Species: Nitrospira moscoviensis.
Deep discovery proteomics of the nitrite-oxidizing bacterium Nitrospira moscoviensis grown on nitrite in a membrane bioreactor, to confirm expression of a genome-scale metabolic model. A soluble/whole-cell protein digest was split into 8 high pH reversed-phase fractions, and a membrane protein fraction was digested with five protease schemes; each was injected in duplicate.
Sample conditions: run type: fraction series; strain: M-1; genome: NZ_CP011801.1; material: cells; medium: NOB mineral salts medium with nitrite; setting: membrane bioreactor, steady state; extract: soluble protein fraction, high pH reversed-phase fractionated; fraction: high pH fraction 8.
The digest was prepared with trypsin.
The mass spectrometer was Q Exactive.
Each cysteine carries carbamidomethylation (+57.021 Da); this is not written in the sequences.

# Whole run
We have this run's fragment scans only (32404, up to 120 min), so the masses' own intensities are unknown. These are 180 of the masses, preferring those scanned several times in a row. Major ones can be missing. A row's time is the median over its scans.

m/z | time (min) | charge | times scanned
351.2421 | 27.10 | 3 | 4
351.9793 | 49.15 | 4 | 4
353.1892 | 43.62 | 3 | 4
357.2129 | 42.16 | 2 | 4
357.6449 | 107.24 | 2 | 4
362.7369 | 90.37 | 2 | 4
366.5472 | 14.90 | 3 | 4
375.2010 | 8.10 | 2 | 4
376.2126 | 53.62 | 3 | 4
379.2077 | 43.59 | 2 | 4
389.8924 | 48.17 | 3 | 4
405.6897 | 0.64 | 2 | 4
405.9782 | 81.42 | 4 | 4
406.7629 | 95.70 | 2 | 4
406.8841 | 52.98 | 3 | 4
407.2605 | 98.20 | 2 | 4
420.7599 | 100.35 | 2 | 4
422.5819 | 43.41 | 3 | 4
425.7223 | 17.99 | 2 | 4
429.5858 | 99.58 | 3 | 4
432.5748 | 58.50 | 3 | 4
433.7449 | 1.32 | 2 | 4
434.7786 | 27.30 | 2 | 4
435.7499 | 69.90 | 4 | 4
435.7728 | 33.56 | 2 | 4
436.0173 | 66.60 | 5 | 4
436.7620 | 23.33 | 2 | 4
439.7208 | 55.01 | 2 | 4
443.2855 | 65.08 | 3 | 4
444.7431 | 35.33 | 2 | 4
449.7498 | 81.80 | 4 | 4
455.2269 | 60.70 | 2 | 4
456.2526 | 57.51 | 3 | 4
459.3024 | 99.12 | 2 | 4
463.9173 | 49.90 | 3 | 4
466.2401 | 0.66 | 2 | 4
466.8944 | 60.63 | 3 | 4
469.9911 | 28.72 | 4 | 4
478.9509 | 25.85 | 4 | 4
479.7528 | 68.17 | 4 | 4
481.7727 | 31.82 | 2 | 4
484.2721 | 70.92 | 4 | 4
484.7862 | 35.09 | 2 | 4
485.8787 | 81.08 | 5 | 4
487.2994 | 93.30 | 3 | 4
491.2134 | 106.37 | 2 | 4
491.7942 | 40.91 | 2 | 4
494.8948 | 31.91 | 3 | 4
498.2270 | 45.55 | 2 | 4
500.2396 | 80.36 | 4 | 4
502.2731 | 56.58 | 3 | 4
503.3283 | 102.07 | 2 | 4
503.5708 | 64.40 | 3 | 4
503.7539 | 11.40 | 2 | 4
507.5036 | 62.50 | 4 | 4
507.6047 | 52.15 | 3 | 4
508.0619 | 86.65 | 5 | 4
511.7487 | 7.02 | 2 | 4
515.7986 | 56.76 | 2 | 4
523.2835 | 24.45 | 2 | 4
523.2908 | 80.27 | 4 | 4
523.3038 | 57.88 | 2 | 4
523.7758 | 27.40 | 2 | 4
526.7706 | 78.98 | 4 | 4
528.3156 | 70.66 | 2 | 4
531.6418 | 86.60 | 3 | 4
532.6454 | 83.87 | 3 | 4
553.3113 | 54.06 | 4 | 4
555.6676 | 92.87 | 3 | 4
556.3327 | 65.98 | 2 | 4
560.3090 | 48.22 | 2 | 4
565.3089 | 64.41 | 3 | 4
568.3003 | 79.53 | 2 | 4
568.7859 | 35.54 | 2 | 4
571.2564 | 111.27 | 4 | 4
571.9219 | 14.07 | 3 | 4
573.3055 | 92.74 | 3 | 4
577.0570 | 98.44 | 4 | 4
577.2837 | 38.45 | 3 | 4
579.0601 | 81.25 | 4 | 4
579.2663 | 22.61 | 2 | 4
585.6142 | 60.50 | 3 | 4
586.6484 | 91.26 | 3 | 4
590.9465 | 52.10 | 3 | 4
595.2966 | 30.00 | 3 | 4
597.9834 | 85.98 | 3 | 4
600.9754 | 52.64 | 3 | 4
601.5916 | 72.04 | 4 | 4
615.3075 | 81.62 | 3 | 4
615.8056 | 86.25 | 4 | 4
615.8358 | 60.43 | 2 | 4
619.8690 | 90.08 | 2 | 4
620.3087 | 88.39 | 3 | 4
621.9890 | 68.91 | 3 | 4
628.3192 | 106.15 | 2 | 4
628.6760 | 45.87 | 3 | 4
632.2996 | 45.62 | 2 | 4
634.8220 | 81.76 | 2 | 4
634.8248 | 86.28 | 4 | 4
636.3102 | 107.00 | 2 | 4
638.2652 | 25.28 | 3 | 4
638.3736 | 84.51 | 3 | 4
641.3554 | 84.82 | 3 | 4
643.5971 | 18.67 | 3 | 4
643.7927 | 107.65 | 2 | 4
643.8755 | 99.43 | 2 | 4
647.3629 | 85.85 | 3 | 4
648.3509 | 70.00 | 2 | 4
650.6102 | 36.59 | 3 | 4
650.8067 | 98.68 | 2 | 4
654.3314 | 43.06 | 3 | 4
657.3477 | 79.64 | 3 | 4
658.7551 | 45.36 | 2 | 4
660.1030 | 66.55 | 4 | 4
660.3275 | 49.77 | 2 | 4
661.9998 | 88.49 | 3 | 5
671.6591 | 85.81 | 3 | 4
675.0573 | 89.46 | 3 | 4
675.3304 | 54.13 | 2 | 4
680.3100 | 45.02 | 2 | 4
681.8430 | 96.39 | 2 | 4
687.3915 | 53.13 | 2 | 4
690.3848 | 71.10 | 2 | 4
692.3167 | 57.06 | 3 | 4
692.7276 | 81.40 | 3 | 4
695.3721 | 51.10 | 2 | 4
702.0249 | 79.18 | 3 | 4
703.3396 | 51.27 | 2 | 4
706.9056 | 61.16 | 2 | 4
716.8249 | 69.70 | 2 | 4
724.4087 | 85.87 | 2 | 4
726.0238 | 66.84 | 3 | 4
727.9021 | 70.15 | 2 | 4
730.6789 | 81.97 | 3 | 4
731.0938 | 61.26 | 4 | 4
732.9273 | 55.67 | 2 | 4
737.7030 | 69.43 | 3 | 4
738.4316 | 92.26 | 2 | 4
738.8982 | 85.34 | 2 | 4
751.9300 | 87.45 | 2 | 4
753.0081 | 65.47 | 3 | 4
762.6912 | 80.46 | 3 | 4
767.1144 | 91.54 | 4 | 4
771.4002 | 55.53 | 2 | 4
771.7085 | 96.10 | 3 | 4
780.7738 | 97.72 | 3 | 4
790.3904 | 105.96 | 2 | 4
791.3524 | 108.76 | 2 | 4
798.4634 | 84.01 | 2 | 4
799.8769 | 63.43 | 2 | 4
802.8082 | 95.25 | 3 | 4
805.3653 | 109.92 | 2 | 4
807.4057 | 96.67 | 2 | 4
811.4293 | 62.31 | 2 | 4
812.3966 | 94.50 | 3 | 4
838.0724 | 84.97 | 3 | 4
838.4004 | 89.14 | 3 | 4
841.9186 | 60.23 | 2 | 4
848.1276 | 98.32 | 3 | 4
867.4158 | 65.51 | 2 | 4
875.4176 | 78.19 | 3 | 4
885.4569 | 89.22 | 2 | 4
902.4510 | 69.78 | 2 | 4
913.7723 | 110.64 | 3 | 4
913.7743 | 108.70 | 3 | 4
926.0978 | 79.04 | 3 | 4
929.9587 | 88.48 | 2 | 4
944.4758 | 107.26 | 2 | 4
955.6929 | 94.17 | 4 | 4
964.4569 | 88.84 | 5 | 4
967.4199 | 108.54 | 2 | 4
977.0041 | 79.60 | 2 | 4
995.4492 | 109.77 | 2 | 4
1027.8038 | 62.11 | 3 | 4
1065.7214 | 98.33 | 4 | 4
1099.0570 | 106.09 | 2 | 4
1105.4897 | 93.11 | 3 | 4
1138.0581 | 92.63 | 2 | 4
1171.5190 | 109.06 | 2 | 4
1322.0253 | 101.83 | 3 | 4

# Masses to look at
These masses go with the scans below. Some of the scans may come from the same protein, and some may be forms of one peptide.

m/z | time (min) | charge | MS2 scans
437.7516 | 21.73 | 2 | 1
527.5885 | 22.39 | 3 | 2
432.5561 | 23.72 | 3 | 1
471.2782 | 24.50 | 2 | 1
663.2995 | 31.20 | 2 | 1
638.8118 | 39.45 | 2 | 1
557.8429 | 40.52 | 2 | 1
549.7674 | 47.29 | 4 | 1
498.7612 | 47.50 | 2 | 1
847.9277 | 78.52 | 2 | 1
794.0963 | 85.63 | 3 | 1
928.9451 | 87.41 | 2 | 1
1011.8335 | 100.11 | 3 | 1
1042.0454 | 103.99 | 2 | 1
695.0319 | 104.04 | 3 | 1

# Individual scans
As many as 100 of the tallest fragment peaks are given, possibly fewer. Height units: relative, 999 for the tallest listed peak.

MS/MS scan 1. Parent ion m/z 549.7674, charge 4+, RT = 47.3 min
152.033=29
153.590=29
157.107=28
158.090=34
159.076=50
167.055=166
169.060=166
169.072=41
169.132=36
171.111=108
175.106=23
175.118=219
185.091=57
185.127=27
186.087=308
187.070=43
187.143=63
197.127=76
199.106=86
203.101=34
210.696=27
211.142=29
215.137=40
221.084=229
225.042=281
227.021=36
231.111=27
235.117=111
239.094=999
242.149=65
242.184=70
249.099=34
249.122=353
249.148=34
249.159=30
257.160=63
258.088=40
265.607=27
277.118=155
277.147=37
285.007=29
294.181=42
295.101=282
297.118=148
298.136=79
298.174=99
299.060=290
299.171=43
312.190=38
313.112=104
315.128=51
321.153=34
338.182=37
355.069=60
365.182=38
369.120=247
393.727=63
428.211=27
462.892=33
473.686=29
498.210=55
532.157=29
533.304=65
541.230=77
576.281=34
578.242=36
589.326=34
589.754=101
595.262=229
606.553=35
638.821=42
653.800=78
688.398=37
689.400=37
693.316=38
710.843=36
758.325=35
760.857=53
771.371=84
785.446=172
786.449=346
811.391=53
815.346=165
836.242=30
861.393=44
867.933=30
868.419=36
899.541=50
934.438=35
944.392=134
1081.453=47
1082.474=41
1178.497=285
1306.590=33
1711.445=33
Match: FEGQLTTIKPHEGYPCYR
Confidence in the match: 99%
From: Molybdopterin-synthase adenylyltransferase (moeB, A0A0K2GDY5)
Labelled peaks:
249.12 → a2
1178.50 → y9
595.26 → y4
175.12 → y1
815.35 → y6
277.12 → b2
297.12 → EGQ-H2O internal
944.39 → y7
589.75 → y9²⁺
298.14 → y4²⁺
653.80 → y10²⁺
541.23 → y8²⁺
498.21 → y3
811.39 → y13²⁺
760.86 → y12²⁺
315.13 → EGQ internal
1081.45 → y8
299.17 → GQL internal
338.18 → y2
578.24 → y4-NH3
758.33 → y5
158.09 → y1-NH3
321.15 → y2-NH3
1306.59 → y10
867.93 → y14²⁺
157.11 → y1-H2O
428.21 → EGQL internal
Looks chimeric with: TPLPVTELAR, charge 2, m/z 548.82; its peaks: b2 199.11, b3 312.19, y5 589.33, y6 688.40, y7 785.45

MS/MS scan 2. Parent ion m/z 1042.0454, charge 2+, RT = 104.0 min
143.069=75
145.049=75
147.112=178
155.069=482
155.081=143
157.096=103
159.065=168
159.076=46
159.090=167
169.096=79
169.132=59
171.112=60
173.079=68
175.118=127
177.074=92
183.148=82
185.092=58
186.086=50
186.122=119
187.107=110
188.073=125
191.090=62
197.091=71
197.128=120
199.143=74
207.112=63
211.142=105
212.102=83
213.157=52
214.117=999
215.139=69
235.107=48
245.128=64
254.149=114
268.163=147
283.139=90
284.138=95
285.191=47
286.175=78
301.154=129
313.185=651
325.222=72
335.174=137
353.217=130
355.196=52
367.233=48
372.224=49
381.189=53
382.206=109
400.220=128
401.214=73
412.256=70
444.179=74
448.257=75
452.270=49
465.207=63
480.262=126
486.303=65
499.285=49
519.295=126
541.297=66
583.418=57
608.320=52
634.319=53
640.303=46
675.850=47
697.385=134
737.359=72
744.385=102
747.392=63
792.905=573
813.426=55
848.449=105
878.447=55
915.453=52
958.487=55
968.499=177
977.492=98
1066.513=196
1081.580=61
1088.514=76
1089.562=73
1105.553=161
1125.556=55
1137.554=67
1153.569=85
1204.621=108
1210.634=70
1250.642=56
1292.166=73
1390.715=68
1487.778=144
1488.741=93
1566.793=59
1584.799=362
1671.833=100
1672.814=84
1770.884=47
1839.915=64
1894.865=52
Match: VNVVSPPWVQETLDALGMK
Confidence in the match: 99%
From: Aklaviketone reductase (NITMOv2_2254, A0A0K2GCI7)
Labelled peaks:
214.12 → b2
313.19 → b3
792.91 → y14²⁺
1584.80 → y14
147.11 → y1
159.09 → imm W
1105.55 → y10
268.16 → VVS-H2O internal
335.17 → y3
400.22 → NVVS internal
480.26 → PPWV internal
519.30 → y5
197.13 → TL-H2O internal
186.12 → a2
187.11 → VS internal
1204.62 → y11
848.45 → y8
157.10 → SP-CO internal
744.39 → y13²⁺
1671.83 → y15
977.49 → y9
284.14 → PW internal
169.10 → VS-H2O internal
286.18 → VVS internal
1088.51 → y10-NH3
448.26 → y4
199.14 → VV internal
1089.56 → b10-NH3
737.36 → PPWVQE internal
197.09 → b2-NH3
412.26 → b4
215.14 → TL internal
171.11 → LG internal
1566.79 → y14-H2O
185.09 → SP internal
634.32 → y6
381.19 → PPW internal
608.32 → PPWVQ internal
499.29 → b5
285.19 → a3
1770.88 → y16
640.30 → PWVQE internal

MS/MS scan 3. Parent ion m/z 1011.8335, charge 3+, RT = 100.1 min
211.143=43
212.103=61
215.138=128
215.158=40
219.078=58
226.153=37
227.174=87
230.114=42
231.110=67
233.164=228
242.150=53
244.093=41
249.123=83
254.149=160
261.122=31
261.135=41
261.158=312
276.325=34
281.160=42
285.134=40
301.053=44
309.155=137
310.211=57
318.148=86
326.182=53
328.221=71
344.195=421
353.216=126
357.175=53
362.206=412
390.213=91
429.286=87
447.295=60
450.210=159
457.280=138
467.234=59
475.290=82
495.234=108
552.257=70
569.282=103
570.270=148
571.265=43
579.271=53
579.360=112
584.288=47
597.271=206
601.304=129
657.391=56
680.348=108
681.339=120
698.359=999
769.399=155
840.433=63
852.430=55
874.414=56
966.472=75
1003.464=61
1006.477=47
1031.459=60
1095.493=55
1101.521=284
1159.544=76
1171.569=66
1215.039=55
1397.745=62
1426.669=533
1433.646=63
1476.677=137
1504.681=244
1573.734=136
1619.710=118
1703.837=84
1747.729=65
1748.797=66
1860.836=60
Match: LFTLLQDPFTDRPGMEPYAAAPPNWGK at M+1
Confidence in the match: 90%
From: Protein nucleotidyltransferase YdiU (ydiU, A0A0K2GK34)
Labelled peaks:
698.36 → y6
344.20 → b3-H2O
362.21 → b3
261.16 → b2
1101.52 → y20²⁺
233.16 → a2
769.40 → y7
457.28 → b4-H2O
309.16 → PPN internal
601.30 → y5
215.14 → TL internal
681.34 → y6-NH3
495.23 → PPNW internal
390.21 → y3
227.17 → LL internal
249.12 → FT internal
475.29 → b4
328.22 → TLL internal
552.26 → PPNWG internal
231.11 → FT-H2O internal
840.43 → y8
212.10 → PN internal
447.30 → a4
310.21 → TLL-H2O internal
357.18 → LQD internal
242.15 → LQ internal
244.09 → QD internal
261.12 → PY internal

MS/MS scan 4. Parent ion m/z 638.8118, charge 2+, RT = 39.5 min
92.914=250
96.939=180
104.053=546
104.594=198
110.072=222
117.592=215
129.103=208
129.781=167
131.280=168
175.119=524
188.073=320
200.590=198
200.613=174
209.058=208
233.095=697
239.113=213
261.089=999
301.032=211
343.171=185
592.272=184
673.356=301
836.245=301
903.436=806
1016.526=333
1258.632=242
Match: MELTEQQIER
Confidence in the match: 90%
From: Molybdopterin-synthase adenylyltransferase (moeB, A0A0K2GDY5)
Labelled peaks:
261.09 → b2
903.44 → y7
233.10 → a2
104.05 → imm M
175.12 → y1
1016.53 → y8
673.36 → y5

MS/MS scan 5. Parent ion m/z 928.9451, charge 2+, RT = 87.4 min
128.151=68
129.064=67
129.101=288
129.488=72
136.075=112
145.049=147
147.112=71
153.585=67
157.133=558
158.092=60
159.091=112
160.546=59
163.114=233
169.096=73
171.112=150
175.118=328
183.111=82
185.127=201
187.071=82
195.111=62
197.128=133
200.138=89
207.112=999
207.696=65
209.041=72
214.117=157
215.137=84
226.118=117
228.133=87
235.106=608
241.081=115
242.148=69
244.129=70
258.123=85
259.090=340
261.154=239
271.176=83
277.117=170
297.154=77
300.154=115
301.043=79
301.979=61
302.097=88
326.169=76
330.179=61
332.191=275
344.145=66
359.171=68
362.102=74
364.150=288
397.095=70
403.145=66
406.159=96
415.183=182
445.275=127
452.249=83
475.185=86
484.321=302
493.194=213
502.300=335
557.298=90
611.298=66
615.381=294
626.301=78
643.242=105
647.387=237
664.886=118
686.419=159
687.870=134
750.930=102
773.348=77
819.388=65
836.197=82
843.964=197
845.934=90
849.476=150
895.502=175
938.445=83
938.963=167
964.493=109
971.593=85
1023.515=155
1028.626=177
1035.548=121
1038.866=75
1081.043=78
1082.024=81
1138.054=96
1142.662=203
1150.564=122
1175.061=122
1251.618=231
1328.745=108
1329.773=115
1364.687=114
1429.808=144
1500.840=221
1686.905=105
Match: SFEELTDADYALGLANK
Confidence in the match: 99%
From: Aklaviketone reductase (NITMOv2_2254, A0A0K2GCI7)
Labelled peaks:
207.11 → a2
235.11 → b2
502.30 → y5
615.38 → y6
129.10 → y1-H2O
364.15 → b3
332.19 → y3
261.15 → y2
1251.62 → y12
493.19 → b4
686.42 → y7
849.48 → y8
445.28 → y4
1150.56 → y11
1035.55 → y10
1364.69 → y13
136.08 → imm Y
964.49 → y9
406.16 → FEE internal
302.10 → DAD internal
475.19 → b4-H2O
147.11 → y1
244.13 → y2-NH3
242.15 → ALG internal
403.15 → TDAD internal

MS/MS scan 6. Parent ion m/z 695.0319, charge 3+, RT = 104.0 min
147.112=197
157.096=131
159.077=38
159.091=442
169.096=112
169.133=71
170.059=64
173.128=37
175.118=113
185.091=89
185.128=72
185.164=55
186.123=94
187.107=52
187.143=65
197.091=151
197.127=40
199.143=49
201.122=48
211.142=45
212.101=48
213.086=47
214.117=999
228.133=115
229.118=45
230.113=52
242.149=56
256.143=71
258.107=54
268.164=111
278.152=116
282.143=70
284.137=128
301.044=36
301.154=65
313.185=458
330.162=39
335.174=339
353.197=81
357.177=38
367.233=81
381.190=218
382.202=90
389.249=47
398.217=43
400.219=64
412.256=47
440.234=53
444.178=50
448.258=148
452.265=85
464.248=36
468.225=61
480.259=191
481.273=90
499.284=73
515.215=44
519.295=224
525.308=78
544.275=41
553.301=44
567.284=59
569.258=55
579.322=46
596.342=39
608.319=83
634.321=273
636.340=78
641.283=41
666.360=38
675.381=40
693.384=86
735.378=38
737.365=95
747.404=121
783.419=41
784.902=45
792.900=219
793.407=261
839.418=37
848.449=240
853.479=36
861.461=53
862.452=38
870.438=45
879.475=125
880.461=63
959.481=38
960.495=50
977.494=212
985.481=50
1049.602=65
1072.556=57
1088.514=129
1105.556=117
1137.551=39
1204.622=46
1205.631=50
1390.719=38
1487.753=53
Same neutral mass as scan 2, at another charge and at about the same time. Recurring here: scan 2's y4, y5, y6, y8, y9, y10, y11 and y14²⁺.
Match: VNVVSPPWVQETLDALGMK
Confidence in the match: 99%
From: Aklaviketone reductase (NITMOv2_2254, A0A0K2GCI7)
Labelled peaks:
214.12 → b2
313.19 → b3
159.09 → imm W
335.17 → y3
634.32 → y6
793.41 → y14²⁺ iso1
848.45 → y8
519.30 → y5
792.90 → y14²⁺
381.19 → PPW internal
977.49 → y9
147.11 → y1
480.26 → PPWV internal
197.09 → b2-NH3
448.26 → y4
157.10 → SP-CO internal
1088.51 → y10-NH3
284.14 → PW internal
879.48 → b8
747.40 → y7
1105.56 → y10
278.15 → y2
228.13 → VQ internal
169.10 → VS-H2O internal
186.12 → a2
481.27 → b5-H2O
185.09 → SP internal
693.38 → b7
608.32 → PPWVQ internal
499.28 → b5
185.13 → AL internal
256.14 → PW-CO internal
282.14 → SPP internal
400.22 → NVVS internal
468.23 → SPPW internal
242.15 → ALG internal
258.11 → QE internal
861.46 → b8-H2O
1487.75 → y13
187.11 → VS internal
230.11 → QE-CO internal
1205.63 → y11 iso1
199.14 → VV internal
201.12 → LD-CO internal
412.26 → b4
1204.62 → y11
229.12 → LD internal
544.28 → y10-H2O²⁺
675.38 → b7-H2O
330.16 → TLD internal
596.34 → b6
959.48 → y9-H2O
357.18 → VQE internal
862.45 → b8-NH3
735.38 → y13-H2O²⁺

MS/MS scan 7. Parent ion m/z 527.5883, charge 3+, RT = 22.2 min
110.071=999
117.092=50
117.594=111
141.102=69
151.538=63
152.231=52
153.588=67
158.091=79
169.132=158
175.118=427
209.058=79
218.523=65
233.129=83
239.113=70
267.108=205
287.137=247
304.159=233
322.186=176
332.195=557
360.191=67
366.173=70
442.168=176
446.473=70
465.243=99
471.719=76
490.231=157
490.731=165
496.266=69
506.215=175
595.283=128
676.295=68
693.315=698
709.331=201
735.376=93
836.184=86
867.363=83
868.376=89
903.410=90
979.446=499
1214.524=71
Match: HEVVNVGHNSGEFR
Confidence in the match: 99%
From: Aklaviketone reductase (NITMOv2_2254, A0A0K2GCI7)
Labelled peaks:
110.07 → imm H
175.12 → y1
267.11 → b2
709.33 → y6
322.19 → y2
595.28 → y5
465.24 → b4
735.38 → b7
903.41 → y8
233.13 → b4²⁺
158.09 → y1-NH3
239.11 → a2
366.17 → b3

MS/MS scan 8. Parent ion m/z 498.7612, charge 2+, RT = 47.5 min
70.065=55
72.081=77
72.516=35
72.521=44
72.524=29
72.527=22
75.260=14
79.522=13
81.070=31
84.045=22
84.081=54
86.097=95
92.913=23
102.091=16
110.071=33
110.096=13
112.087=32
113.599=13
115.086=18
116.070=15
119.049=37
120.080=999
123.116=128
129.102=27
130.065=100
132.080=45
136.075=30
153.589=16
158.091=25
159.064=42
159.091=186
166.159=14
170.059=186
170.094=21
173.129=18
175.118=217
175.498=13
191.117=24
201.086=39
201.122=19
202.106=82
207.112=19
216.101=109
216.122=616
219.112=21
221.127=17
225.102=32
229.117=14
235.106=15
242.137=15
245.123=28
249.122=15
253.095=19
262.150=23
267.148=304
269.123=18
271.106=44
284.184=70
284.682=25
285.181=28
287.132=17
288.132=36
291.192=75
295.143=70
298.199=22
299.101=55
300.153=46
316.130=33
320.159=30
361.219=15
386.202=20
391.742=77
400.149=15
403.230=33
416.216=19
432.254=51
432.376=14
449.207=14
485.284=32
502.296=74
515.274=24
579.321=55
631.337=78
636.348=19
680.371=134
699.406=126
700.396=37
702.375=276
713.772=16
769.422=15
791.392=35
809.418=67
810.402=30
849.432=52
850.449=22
Match: FFAEVVER
Confidence in the match: 99%
From: Protein nucleotidyltransferase YdiU (ydiU, A0A0K2GK34)
Labelled peaks:
120.08 → imm F
267.15 → a2
702.38 → y6
175.12 → y1
631.34 → y5
72.08 → imm V
502.30 → y4
295.14 → b2
300.15 → AEV internal
403.23 → y3
112.09 → imm R-NH3
158.09 → y1-NH3
84.05 → imm E-H2O
386.20 → y3-NH3
416.22 → y7-H2O²⁺
287.13 → y2-NH3

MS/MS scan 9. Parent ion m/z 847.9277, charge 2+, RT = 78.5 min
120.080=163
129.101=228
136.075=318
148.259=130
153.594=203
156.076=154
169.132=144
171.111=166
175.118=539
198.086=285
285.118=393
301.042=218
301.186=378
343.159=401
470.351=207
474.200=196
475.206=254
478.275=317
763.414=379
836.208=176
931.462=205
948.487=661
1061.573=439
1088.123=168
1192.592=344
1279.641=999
Match: GSASISMINAGVEGFVR
Confidence in the match: 90%
From: Aklaviketone reductase (NITMOv2_2254, A0A0K2GCI7)
Labelled peaks:
1279.64 → y12
948.49 → y9
175.12 → y1
1061.57 → y10
343.16 → GVEG internal
285.12 → b4-H2O
763.41 → y7
478.28 → y4
198.09 → b3-H2O
931.46 → y9-NH3
120.08 → imm F

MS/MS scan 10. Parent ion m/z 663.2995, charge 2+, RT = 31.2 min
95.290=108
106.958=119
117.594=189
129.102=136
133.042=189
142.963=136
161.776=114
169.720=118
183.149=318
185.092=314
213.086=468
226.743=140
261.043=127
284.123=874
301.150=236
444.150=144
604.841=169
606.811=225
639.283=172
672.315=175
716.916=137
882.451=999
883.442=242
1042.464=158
Match: DPACPLCGPNPK
Confidence in the match: 90%
From: Molybdopterin-synthase adenylyltransferase (moeB, A0A0K2GDY5)
Labelled peaks:
882.45 → y8
284.12 → b3
213.09 → b2
185.09 → a2
133.04 → imm C(cam)
672.32 → y6
1042.46 → y9
444.15 → b4
129.10 → y1-H2O

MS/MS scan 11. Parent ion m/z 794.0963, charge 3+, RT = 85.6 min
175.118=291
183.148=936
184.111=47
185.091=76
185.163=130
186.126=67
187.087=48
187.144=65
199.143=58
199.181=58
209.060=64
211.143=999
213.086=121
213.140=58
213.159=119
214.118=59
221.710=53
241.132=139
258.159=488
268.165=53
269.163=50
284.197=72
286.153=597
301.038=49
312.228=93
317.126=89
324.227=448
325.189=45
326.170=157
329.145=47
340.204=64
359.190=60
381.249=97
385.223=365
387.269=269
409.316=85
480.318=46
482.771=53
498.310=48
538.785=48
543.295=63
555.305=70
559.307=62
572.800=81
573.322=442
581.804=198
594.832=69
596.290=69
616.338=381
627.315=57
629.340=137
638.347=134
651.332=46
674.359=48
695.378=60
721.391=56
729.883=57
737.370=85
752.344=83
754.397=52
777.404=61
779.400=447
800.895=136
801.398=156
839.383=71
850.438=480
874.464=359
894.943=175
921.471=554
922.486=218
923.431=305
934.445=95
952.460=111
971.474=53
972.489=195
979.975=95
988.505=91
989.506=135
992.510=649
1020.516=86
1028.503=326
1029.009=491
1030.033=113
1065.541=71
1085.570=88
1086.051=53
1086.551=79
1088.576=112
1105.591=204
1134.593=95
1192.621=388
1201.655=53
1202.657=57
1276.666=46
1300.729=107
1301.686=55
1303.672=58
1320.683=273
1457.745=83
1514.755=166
Match: IPLLGVCLGHQSLAAAYGGDVIR
Confidence in the match: 99%
From: Aminodeoxychorismate synthase, subunit II (pabA, A0A0K2GDM0)
Labelled peaks:
211.14 → b2
183.15 → a2
992.51 → y10
921.47 → y9
850.44 → y8
324.23 → b3
779.40 → y7
1192.62 → y12
616.34 → y6
874.46 → b17-NH3²⁺
175.12 → y1
1320.68 → y13
387.27 → y3
1105.59 → y11
972.49 → y19²⁺
1514.76 → y15
629.34 → b12-H2O²⁺
638.35 → b12²⁺
185.16 → VI-CO internal
213.16 → VI internal
1088.58 → y11-NH3
381.25 → PLLG internal
988.51 → b20-H2O²⁺
317.13 → GVC internal
1085.57 → y21²⁺
1020.52 → y20-NH3²⁺
1457.75 → y14
284.20 → LLG internal
594.83 → b11²⁺
214.12 → AAA internal
329.15 → GGDV internal
480.32 → PLLGV internal

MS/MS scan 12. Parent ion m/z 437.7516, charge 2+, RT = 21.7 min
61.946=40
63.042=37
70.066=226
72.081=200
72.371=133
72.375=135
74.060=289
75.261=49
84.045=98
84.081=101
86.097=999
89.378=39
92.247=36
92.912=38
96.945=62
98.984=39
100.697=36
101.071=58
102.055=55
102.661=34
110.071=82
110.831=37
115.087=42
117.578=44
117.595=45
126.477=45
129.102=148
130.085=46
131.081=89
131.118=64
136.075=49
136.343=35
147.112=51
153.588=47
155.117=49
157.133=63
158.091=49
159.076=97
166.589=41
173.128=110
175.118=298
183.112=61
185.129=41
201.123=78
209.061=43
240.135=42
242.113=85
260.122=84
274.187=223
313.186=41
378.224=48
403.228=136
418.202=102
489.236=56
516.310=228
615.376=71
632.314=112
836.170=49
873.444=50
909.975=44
Match: TGTVIEVR
Confidence in the match: 99%
From: Aklaviketone reductase (NITMOv2_2254, A0A0K2GCI7)
Labelled peaks:
86.10 → imm L/I
175.12 → y1
74.06 → a1
516.31 → y4
274.19 → y2
72.08 → imm V
403.23 → y3
173.13 → TV-CO internal
84.05 → imm E-H2O
159.08 → b2
131.08 → a2
242.11 → b3-H2O
260.12 → b3
201.12 → TV internal
615.38 → y5
183.11 → TV-H2O internal
102.06 → imm E
158.09 → y1-NH3
378.22 → y7-H2O²⁺

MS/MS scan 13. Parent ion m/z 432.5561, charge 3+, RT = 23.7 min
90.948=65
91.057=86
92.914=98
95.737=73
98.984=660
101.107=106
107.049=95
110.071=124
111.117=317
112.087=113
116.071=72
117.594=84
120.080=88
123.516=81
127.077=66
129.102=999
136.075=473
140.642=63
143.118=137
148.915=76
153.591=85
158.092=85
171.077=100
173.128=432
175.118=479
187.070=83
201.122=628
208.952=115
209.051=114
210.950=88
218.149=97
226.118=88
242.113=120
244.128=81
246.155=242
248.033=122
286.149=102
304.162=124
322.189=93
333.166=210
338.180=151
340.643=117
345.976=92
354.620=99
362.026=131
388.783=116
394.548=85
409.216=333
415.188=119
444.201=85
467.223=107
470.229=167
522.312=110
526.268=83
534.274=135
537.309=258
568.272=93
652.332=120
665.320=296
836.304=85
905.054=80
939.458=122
Match: DLKDATDKYAR
Confidence in the match: 99%
From: Protein nucleotidyltransferase YdiU (ydiU, A0A0K2GK34)
Labelled peaks:
201.12 → a2
175.12 → y1
136.08 → imm Y
409.22 → y3
537.31 → y4
246.16 → y2
470.23 → y8²⁺
534.27 → y9²⁺
939.46 → y8
652.33 → y5
112.09 → imm R-NH3
101.11 → imm K
158.09 → y1-NH3

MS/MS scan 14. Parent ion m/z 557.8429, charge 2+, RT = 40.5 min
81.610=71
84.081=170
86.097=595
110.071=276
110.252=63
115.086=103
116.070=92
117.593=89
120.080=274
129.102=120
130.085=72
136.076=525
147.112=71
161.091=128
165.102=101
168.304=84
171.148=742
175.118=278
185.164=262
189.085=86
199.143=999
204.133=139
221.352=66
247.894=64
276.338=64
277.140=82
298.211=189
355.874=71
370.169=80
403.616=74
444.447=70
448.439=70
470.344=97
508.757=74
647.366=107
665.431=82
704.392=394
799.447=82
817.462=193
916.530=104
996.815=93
Match: VVVIGATGTIGK
Confidence in the match: 99%
From: Aklaviketone reductase (NITMOv2_2254, A0A0K2GCI7)
Labelled peaks:
199.14 → b2
171.15 → a2
86.10 → imm L/I
704.39 → y8
817.46 → y9
298.21 → b3
84.08 → imm K-NH3
204.13 → y2
129.10 → y1-H2O
647.37 → y7
916.53 → y10
130.09 → y1-NH3
147.11 → y1

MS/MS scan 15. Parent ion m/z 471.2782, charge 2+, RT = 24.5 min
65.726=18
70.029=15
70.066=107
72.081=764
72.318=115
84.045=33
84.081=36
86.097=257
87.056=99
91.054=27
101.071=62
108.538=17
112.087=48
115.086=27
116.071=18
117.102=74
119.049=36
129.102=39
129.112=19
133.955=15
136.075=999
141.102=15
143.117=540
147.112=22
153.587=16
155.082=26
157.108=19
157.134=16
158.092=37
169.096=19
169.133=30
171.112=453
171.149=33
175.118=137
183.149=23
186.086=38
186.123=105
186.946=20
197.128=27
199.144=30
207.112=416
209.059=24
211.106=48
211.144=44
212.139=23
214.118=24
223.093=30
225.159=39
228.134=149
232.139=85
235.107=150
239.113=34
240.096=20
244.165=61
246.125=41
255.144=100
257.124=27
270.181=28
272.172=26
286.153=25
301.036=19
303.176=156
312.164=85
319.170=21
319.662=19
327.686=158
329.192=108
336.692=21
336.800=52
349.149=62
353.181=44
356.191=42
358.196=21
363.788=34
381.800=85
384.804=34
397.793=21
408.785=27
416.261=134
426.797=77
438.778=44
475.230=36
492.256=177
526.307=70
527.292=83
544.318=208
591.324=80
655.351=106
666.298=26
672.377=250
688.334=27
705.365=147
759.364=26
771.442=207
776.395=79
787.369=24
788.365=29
Match: AVVQQLAGR
Confidence in the match: 99%
From: Aklaviketone reductase (NITMOv2_2254, A0A0K2GCI7)
Labelled peaks:
72.08 → imm V
143.12 → a2
171.11 → b2
86.10 → imm L/I
672.38 → y6
544.32 → y5
771.44 → y7
303.18 → y3
228.13 → VQ internal
175.12 → y1
416.26 → y4
655.35 → y6-NH3
232.14 → y2
527.29 → y5-NH3
101.07 → imm Q
112.09 → imm R-NH3
356.19 → VQQ internal
158.09 → y1-NH3
171.15 → VV-CO internal
84.05 → imm Q-NH3
199.14 → VV internal
270.18 → b3
257.12 → QQ internal
286.15 → y3-NH3
336.69 → y6²⁺
157.11 → y1-H2O
129.11 → imm R
Looks chimeric with: YANVYGPR, charge 2, m/z 470.24; its peaks: b2 235.11, y2 272.17, y3 329.19, b3 349.15, y4 492.26, y5 591.32, y6 705.37

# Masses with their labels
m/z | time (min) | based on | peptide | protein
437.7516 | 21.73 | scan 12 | TGTVIEVR | Aklaviketone reductase (A0A0K2GCI7)
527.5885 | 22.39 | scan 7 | HEVVNVGHNSGEFR | Aklaviketone reductase (A0A0K2GCI7)
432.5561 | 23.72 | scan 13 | DLKDATDKYAR | ydiU
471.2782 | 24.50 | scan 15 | AVVQQLAGR | Aklaviketone reductase (A0A0K2GCI7)
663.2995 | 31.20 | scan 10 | DPACPLCGPNPK | moeB
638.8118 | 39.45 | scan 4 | MELTEQQIER | moeB
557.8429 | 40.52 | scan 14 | VVVIGATGTIGK | Aklaviketone reductase (A0A0K2GCI7)
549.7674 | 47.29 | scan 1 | FEGQLTTIKPHEGYPCYR | moeB
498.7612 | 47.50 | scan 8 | FFAEVVER | ydiU
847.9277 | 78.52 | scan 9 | GSASISMINAGVEGFVR | Aklaviketone reductase (A0A0K2GCI7)
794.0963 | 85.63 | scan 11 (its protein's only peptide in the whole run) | IPLLGVCLGHQSLAAAYGGDVIR | pabA (rests on one peptide)
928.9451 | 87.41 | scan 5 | SFEELTDADYALGLANK | Aklaviketone reductase (A0A0K2GCI7)
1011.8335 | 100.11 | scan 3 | LFTLLQDPFTDRPGMEPYAAAPPNWGK at M+1 | ydiU
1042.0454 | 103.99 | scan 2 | VNVVSPPWVQETLDALGMK | Aklaviketone reductase (A0A0K2GCI7)
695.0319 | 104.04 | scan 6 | VNVVSPPWVQETLDALGMK | Aklaviketone reductase (A0A0K2GCI7)

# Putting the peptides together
- Scans 1, 4 and 10: 3 peptides of Molybdopterin-synthase adenylyltransferase (moeB, A0A0K2GDY5). These scans cover residues 1-10, 156-173 and 242-253 of its 267 residues.
- Scans 2, 5, 6, 7, 9, 12, 14 and 15: 7 peptides of Aklaviketone reductase (NITMOv2_2254, A0A0K2GCI7). These scans cover residues 3-37, 70-86, 121-137, 149-167 and 190-197 of its 200 residues.
- Scans 3, 8 and 13: 3 peptides of Protein nucleotidyltransferase YdiU (ydiU, A0A0K2GK34). These scans cover residues 215-233 and 463-489 of its 497 residues.